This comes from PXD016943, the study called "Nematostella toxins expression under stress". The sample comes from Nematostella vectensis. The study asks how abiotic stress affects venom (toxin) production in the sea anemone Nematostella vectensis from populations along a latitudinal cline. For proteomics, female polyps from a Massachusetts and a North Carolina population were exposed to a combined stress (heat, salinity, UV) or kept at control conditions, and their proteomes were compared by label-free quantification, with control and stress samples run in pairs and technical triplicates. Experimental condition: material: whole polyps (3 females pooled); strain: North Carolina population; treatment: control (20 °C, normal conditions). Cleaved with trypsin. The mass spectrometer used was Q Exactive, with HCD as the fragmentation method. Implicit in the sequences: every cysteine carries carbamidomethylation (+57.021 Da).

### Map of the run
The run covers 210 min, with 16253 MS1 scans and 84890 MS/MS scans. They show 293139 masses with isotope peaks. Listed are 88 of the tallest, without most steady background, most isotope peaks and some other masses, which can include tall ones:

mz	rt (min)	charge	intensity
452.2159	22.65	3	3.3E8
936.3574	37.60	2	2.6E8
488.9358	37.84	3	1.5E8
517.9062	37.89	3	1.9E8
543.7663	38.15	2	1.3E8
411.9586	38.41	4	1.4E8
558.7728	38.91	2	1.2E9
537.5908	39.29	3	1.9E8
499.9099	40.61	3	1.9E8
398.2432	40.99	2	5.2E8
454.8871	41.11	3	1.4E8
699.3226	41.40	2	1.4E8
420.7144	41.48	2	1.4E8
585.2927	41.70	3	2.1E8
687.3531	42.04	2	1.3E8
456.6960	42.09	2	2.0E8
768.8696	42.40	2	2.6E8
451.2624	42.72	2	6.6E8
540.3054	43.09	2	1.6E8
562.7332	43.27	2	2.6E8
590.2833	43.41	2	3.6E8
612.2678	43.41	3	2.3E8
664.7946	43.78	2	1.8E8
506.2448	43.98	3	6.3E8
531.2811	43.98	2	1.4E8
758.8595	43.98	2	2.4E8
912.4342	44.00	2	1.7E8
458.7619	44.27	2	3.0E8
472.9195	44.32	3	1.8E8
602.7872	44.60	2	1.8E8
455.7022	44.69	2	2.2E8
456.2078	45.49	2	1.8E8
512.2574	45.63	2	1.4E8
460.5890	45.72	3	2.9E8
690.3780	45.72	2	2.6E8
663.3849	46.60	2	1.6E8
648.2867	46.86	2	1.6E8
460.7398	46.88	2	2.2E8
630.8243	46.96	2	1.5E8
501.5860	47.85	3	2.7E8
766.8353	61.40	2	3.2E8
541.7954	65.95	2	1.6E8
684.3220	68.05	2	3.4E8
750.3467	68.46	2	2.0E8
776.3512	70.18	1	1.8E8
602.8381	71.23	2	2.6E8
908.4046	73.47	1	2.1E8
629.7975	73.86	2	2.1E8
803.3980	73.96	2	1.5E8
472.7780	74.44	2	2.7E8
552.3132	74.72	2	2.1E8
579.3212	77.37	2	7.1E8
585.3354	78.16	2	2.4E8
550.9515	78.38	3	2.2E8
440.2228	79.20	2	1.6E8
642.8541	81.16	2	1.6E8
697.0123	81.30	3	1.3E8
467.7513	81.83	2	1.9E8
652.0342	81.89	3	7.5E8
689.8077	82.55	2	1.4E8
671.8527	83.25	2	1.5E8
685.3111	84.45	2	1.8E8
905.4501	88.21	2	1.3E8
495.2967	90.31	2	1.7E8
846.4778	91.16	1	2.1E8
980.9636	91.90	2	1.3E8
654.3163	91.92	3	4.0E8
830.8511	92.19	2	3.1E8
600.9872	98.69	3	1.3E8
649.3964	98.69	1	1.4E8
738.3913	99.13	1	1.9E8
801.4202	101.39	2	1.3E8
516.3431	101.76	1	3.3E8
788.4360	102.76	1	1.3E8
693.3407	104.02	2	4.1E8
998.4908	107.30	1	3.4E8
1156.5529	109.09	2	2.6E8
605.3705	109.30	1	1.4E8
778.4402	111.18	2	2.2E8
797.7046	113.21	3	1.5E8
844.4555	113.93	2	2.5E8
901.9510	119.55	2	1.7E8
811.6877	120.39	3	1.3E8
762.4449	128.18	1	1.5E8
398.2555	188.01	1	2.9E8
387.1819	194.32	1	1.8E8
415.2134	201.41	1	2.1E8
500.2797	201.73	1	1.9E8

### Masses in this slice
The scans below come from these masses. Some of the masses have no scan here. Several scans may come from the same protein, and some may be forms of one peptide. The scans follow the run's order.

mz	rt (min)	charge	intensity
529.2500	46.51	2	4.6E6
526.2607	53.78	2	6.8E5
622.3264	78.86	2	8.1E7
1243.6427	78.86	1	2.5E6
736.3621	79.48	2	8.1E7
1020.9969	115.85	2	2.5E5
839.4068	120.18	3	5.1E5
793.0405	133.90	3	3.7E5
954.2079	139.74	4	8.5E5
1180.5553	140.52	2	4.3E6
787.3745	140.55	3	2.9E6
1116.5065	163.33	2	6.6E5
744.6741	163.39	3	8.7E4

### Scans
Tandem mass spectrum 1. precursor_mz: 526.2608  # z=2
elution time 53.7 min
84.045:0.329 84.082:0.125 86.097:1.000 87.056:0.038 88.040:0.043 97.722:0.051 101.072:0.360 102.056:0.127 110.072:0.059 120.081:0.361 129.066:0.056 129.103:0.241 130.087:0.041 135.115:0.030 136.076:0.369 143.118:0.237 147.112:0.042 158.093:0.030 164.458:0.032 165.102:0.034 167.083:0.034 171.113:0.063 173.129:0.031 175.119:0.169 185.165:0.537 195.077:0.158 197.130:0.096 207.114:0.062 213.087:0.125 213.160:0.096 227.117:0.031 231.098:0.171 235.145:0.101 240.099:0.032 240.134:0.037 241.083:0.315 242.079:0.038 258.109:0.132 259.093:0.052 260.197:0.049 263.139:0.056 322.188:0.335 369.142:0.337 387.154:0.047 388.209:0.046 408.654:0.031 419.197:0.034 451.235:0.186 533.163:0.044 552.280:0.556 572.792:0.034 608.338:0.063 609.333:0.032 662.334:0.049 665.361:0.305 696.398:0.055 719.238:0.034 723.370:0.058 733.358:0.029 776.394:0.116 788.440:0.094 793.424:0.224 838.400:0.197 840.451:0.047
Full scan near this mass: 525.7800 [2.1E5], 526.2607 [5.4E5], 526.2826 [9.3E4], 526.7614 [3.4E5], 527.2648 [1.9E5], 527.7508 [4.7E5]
Best hit: EEQLTEFR
Posterior probability: 99%
From: EF-hand domain-containing protein (NEMVEDRAFT_v1g160634, A7RMQ2)
Peak identities:
84.045  imm. E-H2O
86.097  imm. L/I
101.072  imm. Q
102.056  a1
120.081  imm. F
158.093  y1-NH3
175.119  y1
231.098  a2
240.099  int. EQ-H2O
241.083  b2-H2O
258.109  int. EQ
259.093  b2
322.188  y2
369.142  b3-H2O
387.154  b3
388.209  y6-H2O++
451.235  y3
552.280  y4
665.361  y5
776.394  y6-NH3
793.424  y6

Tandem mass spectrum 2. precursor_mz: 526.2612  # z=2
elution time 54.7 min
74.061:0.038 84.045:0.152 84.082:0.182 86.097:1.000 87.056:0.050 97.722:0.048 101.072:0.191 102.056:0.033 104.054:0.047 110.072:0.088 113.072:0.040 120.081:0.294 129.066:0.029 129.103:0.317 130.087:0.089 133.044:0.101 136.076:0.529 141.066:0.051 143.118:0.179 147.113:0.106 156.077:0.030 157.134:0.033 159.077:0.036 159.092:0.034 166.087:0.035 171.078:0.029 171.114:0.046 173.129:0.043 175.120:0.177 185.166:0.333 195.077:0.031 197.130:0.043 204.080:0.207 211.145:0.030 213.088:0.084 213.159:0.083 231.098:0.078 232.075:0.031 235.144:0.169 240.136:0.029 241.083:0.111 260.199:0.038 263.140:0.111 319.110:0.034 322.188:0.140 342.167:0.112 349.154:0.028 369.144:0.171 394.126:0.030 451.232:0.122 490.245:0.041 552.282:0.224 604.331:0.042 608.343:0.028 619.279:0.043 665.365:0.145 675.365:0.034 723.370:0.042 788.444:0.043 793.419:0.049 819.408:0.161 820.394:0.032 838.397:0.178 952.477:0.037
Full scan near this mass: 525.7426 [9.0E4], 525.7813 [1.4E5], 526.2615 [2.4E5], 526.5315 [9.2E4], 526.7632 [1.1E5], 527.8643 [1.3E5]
The same precursor as scan 1. Recurring here: that scan's y1, y2, y3, y4, y5 and y6.
Best hit: EEQLTEFR
Posterior probability: 99%
From: EF-hand domain-containing protein (NEMVEDRAFT_v1g160634, A7RMQ2)
Peak identities:
74.061  imm. T
84.045  imm. E-H2O
86.097  imm. L/I
101.072  imm. Q
102.056  a1
120.081  imm. F
175.120  y1
231.098  a2
241.083  b2-H2O
322.188  y2
369.144  b3-H2O
451.232  y3
552.282  y4
665.365  y5
793.419  y6

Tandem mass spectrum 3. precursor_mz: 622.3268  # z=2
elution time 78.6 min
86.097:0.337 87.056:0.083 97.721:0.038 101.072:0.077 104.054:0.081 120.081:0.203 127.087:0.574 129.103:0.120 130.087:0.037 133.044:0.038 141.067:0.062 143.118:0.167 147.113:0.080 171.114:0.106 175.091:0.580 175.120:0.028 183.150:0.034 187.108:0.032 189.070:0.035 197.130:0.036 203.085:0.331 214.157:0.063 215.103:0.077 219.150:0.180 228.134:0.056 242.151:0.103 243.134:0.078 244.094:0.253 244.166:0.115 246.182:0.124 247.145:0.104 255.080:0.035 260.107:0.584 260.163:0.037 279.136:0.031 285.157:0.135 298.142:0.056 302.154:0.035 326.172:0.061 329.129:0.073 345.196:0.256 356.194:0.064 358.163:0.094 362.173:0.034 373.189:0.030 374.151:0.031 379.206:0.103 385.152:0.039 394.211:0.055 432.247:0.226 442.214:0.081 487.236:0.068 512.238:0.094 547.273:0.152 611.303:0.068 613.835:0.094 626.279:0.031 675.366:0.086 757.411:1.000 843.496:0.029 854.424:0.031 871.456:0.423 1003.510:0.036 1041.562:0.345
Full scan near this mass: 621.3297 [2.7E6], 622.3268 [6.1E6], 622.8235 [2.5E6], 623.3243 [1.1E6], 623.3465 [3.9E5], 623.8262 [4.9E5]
Best hit: AMGLNPIDGEVK
Posterior probability: 99%
From: EF-hand domain-containing protein (NEMVEDRAFT_v1g160634, A7RMQ2)
Peak identities:
86.097  imm. L/I
87.056  imm. N
104.054  imm. M
129.103  y1-H2O
130.087  y1-NH3
143.118  int. GL-CO
147.113  y1
171.114  int. GL
175.091  a2
189.070  int. MG
203.085  b2
228.134  int. LN
246.182  y2
260.107  b3
285.157  int. GLN
302.154  int. MGL
326.172  int. PID
345.196  a4
373.189  b4
379.206  y7++
432.247  y4
487.236  b5
512.238  int. PIDGE
547.273  y5
611.303  int. PIDGEV
757.411  y7
854.424  y8-NH3
871.456  y8
1041.562  y10

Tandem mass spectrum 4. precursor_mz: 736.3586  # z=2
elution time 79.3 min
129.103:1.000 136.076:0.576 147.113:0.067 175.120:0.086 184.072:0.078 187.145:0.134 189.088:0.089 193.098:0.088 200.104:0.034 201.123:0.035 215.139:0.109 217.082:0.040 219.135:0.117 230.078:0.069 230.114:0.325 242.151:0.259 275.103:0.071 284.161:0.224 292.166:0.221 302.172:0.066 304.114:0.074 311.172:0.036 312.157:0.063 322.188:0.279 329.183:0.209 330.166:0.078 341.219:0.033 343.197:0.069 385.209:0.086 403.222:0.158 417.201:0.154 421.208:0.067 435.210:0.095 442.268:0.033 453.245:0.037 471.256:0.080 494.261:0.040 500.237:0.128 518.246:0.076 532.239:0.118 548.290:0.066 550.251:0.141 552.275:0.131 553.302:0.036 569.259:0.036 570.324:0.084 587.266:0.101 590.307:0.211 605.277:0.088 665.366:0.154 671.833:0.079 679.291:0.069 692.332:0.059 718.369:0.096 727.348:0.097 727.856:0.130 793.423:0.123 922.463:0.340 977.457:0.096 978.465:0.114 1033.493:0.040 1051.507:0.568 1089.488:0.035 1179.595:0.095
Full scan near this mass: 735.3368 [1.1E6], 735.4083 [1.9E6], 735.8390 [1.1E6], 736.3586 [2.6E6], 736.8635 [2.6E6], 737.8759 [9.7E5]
Against scan 2, this peptide measures about 420.19 Da heavier. Shared peaks include that scan's y1, y2, y4, y5 and y6.
Best hit: [+42.0106]-SYKEEQLTEFR
Posterior probability: 99%
From: EF-hand domain-containing protein (NEMVEDRAFT_v1g160634, A7RMQ2)
Peak identities:
136.076  imm. Y
175.120  y1
275.103  b2-H2O
322.188  y2
343.197  int. QLT
421.208  b3
500.237  int. EEQL
532.239  b4-H2O
550.251  b4
552.275  y4
590.307  y9++
665.366  y5
671.833  y10++
679.291  b5
727.348  precursor-H2O++
727.856  precursor-NH3++
793.423  y6
922.463  y7
1033.493  y8-H2O
1051.507  y8
1179.595  y9

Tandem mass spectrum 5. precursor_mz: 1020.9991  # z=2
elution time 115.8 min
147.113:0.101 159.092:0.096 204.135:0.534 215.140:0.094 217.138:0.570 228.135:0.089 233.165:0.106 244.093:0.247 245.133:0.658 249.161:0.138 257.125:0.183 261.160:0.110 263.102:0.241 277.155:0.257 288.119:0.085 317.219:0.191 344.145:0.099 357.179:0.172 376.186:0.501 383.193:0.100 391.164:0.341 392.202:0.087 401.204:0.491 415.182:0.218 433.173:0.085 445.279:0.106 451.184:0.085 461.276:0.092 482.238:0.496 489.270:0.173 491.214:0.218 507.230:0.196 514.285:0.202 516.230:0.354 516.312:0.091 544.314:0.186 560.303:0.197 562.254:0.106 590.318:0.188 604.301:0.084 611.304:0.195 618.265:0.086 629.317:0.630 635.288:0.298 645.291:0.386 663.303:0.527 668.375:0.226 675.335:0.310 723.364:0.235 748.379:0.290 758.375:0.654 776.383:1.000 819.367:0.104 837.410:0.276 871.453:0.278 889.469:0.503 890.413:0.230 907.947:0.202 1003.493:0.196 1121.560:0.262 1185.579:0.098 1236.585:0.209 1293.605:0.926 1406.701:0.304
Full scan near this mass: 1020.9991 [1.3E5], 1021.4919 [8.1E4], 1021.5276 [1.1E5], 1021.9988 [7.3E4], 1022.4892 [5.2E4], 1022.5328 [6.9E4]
Best hit: MLFDQIGDGNINYDQIGK
Posterior probability: 99%
From: EF-hand domain-containing protein (NEMVEDRAFT_v1g160634, A7RMQ2)
Peak identities:
147.113  y1
204.135  y2
217.138  a2
245.133  b2
317.219  y3
357.179  int. DQI
376.186  int. LFD
391.164  int. FDQ
392.202  b3
445.279  y4
507.230  b4
560.303  y5
618.265  b5-NH3
635.288  b5
723.364  y6
748.379  b6
837.410  y7
890.413  y16-NH3++
1121.560  y10
1236.585  y11
1293.605  y12
1406.701  y13

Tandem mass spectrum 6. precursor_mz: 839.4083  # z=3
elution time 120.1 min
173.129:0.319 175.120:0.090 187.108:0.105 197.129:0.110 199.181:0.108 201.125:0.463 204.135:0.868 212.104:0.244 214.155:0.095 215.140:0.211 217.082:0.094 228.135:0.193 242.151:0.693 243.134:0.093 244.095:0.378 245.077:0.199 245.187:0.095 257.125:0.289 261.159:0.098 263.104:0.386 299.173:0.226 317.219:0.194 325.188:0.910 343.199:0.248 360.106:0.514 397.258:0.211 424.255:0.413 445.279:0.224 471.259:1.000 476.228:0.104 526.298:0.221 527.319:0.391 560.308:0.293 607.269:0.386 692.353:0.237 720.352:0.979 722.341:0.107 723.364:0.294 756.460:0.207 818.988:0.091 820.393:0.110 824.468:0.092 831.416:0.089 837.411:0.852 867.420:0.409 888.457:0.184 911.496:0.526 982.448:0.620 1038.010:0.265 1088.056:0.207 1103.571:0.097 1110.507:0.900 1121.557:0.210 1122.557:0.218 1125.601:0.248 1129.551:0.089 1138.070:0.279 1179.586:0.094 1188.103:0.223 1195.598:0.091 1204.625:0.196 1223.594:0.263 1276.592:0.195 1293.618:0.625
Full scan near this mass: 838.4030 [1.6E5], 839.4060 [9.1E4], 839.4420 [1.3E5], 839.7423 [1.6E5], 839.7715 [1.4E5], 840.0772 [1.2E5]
Relative to scan 5, the neutral mass is about 475.22 Da heavier. Shared peaks include that scan's y2, y3, y4, y5, y6, y7, y10 and y12. Moved by the same mass: scan 5's b2 to 720.352 (b6 here), b3 to 867.420 (b7 here), b4 to 982.448 (b8 here), b5 to 1110.507 (b9 here), b6 to 1223.594 (b10 here).
Best hit: RDGFMLFDQIGDGNINYDQIGK
Posterior probability: 99%
From: EF-hand domain-containing protein (NEMVEDRAFT_v1g160634, A7RMQ2)
Peak identities:
187.108  y2-NH3
204.135  y2
299.173  int. QIG
317.219  y3
445.279  y4
476.228  b4
560.308  y5
607.269  b5
692.353  a6
720.352  b6
723.364  y6
820.393  y7-NH3
837.411  y7
867.420  b7
982.448  b8
1110.507  b9
1121.557  y10
1122.557  y10 iso1
1195.598  a10
1223.594  b10
1276.592  y12-NH3
1293.618  y12

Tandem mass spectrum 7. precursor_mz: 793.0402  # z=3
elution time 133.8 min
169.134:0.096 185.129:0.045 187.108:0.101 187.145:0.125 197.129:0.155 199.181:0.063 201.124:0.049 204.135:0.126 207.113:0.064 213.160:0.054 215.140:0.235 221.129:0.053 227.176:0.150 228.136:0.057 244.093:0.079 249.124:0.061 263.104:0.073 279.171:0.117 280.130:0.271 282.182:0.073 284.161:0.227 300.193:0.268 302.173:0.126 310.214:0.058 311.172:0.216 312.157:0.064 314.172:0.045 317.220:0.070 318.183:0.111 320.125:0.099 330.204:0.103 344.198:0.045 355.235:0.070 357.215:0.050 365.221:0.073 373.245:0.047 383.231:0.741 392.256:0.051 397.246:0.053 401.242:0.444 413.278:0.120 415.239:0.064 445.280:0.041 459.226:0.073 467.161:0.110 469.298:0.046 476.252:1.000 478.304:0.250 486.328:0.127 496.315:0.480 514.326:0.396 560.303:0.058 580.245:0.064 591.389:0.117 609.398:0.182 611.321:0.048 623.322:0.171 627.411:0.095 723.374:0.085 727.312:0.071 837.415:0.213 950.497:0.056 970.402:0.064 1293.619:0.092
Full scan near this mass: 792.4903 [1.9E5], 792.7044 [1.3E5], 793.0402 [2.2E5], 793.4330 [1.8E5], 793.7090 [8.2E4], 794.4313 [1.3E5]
Best hit: DGFM[+15.9949]LFDQIGDGNINYDQIGK with an M+1 precursor
Posterior probability: 99%
From: EF-hand domain-containing protein (NEMVEDRAFT_v1g160634, A7RMQ2)
Peak identities:
187.108  y2-NH3
204.135  y2
300.193  y3-NH3
317.220  y3
320.125  b3
445.280  y4
467.161  b4
560.303  y5
580.245  b5
723.374  y6
727.312  b6
837.415  y7
950.497  y8
970.402  b8
1293.619  y12

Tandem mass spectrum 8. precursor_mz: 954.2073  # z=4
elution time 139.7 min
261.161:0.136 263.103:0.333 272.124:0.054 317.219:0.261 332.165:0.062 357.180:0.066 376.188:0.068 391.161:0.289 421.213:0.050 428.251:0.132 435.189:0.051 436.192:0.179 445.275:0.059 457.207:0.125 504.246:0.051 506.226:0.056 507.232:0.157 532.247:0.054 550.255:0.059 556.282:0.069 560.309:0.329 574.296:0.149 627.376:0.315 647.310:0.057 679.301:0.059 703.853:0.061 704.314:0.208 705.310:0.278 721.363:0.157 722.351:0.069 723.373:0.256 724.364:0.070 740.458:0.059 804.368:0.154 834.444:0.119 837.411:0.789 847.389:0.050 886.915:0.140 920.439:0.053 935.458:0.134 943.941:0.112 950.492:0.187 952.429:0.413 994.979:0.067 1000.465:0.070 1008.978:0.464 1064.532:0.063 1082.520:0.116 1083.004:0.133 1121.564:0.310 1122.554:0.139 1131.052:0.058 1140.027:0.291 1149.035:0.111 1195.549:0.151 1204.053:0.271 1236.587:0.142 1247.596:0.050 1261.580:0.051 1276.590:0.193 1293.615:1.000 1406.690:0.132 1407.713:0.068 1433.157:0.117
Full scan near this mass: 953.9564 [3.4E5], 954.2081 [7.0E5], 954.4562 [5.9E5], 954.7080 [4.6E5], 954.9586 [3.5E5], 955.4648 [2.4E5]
Best hit: unassigned

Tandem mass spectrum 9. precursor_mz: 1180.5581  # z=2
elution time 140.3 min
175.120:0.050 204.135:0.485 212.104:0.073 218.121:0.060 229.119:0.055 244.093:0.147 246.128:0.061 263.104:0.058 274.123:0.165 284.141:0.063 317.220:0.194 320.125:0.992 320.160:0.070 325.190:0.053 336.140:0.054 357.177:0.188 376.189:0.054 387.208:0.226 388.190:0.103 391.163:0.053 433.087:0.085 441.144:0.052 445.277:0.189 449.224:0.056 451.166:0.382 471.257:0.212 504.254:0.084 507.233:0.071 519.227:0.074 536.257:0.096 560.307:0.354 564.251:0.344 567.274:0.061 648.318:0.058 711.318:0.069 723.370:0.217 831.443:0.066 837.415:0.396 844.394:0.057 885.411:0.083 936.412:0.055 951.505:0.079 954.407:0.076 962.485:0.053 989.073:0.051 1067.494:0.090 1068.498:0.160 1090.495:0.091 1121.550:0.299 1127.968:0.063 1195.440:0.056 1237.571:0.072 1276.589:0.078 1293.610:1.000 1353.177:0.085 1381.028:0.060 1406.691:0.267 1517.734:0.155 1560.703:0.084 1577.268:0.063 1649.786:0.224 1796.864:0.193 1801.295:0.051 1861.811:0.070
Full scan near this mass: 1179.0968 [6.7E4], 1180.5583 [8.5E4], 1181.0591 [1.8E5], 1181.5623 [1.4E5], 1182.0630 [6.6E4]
Against scan 6, this peptide measures about 156.10 Da lighter. Shared peaks include scan 6's y2, y3, y4, y5, y6, y7, y10 and y12. Shifted by that mass: scan 6's b4 to 320.125 (b3 here), b5 to 451.166 (b4 here), b6 to 564.251 (b5 here), b7 to 711.318 (b6 here), b9 to 954.407 (b8 here).
Best hit: DGFMLFDQIGDGNINYDQIGK
Posterior probability: 99%
From: EF-hand domain-containing protein (NEMVEDRAFT_v1g160634, A7RMQ2)
Peak identities:
204.135  y2
244.093  int. DQ
263.104  int. FD
317.220  y3
320.125  b3
336.140  int. GFM
357.177  int. DQI
376.189  int. LFD
391.163  int. FDQ
445.277  y4
449.224  int. GFML
451.166  b4
507.233  int. MLFD
536.257  a5
560.307  y5
564.251  b5
711.318  b6
723.370  y6
837.415  y7
954.407  b8
1067.494  b9
1121.550  y10
1276.589  y12-NH3
1293.610  y12
1406.691  y13
1517.734  y14-NH3
1649.786  y15
1796.864  y16

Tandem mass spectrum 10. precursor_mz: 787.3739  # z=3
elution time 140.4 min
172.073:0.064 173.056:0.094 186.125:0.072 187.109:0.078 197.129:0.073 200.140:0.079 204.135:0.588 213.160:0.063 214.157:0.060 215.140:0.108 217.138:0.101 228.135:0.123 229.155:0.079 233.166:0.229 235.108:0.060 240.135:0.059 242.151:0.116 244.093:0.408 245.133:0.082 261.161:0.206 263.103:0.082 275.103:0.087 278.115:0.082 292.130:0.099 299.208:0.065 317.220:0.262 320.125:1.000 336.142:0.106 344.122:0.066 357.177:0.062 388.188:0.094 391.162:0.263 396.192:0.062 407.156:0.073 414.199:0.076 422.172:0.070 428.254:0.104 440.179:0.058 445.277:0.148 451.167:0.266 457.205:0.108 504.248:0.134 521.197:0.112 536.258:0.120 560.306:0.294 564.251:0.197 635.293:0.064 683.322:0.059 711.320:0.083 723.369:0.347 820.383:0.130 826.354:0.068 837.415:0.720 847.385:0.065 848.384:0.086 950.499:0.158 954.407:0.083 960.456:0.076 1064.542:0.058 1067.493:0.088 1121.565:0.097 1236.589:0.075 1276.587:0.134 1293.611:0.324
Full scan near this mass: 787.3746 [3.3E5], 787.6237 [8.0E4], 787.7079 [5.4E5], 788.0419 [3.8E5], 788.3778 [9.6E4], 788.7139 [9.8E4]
The same neutral mass as scan 9, in a different charge state and at about the same time. Shared peaks include scan 9's y2, y3, y4, y5, y6, y7, y10 and y12.
Best hit: DGFMLFDQIGDGNINYDQIGK
Posterior probability: 99%
From: EF-hand domain-containing protein (NEMVEDRAFT_v1g160634, A7RMQ2)
Peak identities:
172.073  int. GN
173.056  b2
186.125  y2-H2O
187.109  y2-NH3
200.140  int. NI-CO
204.135  y2
214.157  int. QI-CO
217.138  int. ML-CO
228.135  int. NI
233.166  int. LF-CO
235.108  int. FD-CO
242.151  int. QI
244.093  int. DQ
245.133  int. ML
261.161  int. LF
263.103  int. FD
278.115  int. NY
292.130  a3
299.208  y3-H2O
317.220  y3
320.125  b3
336.142  int. GFM
344.122  int. GDGN
357.177  int. DQI
391.162  int. FDQ
407.156  int. YDQ
414.199  int. DQIG
428.254  y4-NH3
445.277  y4
451.167  b4
504.248  int. LFDQ
521.197  int. NYDQ
536.258  a5
560.306  y5
564.251  b5
683.322  a6
711.320  b6
723.369  y6
820.383  y7-NH3
826.354  b7
837.415  y7
950.499  y8
954.407  b8
1064.542  y9
1067.493  b9
1121.565  y10
1236.589  y11
1276.587  y12-NH3
1293.611  y12

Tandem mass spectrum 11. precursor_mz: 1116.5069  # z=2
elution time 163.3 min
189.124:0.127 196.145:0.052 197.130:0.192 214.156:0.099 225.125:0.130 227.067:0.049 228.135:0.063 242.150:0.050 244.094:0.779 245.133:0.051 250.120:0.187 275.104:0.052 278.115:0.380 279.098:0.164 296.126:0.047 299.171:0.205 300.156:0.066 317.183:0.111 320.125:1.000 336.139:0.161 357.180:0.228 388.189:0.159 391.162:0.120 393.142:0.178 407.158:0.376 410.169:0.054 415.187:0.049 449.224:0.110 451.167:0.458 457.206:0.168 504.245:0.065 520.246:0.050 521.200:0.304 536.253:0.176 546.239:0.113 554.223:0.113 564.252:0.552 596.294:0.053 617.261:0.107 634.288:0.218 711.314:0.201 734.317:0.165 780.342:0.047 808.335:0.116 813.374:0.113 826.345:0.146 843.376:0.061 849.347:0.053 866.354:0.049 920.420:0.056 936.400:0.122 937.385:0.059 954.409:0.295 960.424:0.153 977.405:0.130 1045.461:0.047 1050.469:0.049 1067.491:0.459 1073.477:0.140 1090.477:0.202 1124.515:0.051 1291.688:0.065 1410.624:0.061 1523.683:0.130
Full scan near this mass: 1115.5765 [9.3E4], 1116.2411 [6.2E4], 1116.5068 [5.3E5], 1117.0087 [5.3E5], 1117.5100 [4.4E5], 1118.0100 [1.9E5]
Relative to scan 10, this peptide measures about 128.10 Da lighter. Shared peaks include that scan's b3, b4, b5, b6, b7, b8 and b9. Moved by the same mass: that scan's y3 to 189.124 (y2 here), y4 to 317.183 (y3 here).
Best hit: DGFMLFDQIGDGNINYDQIG
Posterior probability: 99%
From: EF-hand domain-containing protein (NEMVEDRAFT_v1g160634, A7RMQ2)
Peak identities:
189.124  y2
214.156  int. QI-CO
228.135  int. NI
242.150  int. QI
244.094  int. DQ
245.133  int. ML
250.120  int. NY-CO
278.115  int. NY
279.098  int. YD
299.171  y3-H2O
300.156  y3-NH3
317.183  y3
320.125  b3
336.139  int. GFM
357.180  int. DQI
391.162  int. FDQ
393.142  int. NYD
407.158  int. YDQ
415.187  y4-NH3
449.224  int. GFML
451.167  b4
504.245  int. LFDQ
520.246  int. YDQI
521.200  int. NYDQ
536.253  a5
546.239  b5-H2O
564.252  b5
711.314  b6
808.335  b7-H2O
826.345  b7
936.400  b8-H2O
937.385  b8-NH3
954.409  b8
1050.469  b9-NH3
1067.491  b9
1090.477  y10-H2O
1124.515  b10
1523.683  b14

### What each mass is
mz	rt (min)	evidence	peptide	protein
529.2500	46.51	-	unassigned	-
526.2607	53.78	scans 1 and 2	EEQLTEFR	EF-hand domain-containing protein (A7RMQ2)
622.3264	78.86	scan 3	AMGLNPIDGEVK	EF-hand domain-containing protein (A7RMQ2)
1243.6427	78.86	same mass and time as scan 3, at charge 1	AMGLNPIDGEVK	EF-hand domain-containing protein (A7RMQ2)
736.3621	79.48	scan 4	[+42.0106]-SYKEEQLTEFR	EF-hand domain-containing protein (A7RMQ2)
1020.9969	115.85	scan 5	MLFDQIGDGNINYDQIGK	EF-hand domain-containing protein (A7RMQ2)
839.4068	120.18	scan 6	RDGFMLFDQIGDGNINYDQIGK	EF-hand domain-containing protein (A7RMQ2)
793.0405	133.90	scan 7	DGFM[+15.9949]LFDQIGDGNINYDQIGK with an M+1 precursor	EF-hand domain-containing protein (A7RMQ2)
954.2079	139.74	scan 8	unassigned	-
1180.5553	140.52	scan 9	DGFMLFDQIGDGNINYDQIGK	EF-hand domain-containing protein (A7RMQ2)
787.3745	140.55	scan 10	DGFMLFDQIGDGNINYDQIGK	EF-hand domain-containing protein (A7RMQ2)
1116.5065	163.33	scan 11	DGFMLFDQIGDGNINYDQIG	EF-hand domain-containing protein (A7RMQ2)
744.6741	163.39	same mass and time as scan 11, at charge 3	DGFMLFDQIGDGNINYDQIG	EF-hand domain-containing protein (A7RMQ2)

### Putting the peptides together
- Scans 1, 2, 3, 4, 5, 6, 7, 9, 10 and 11: 7 peptides of EF-hand domain-containing protein (NEMVEDRAFT_v1g160634, A7RMQ2). These scans cover residues 2-33 and 37-48 of its 146 residues.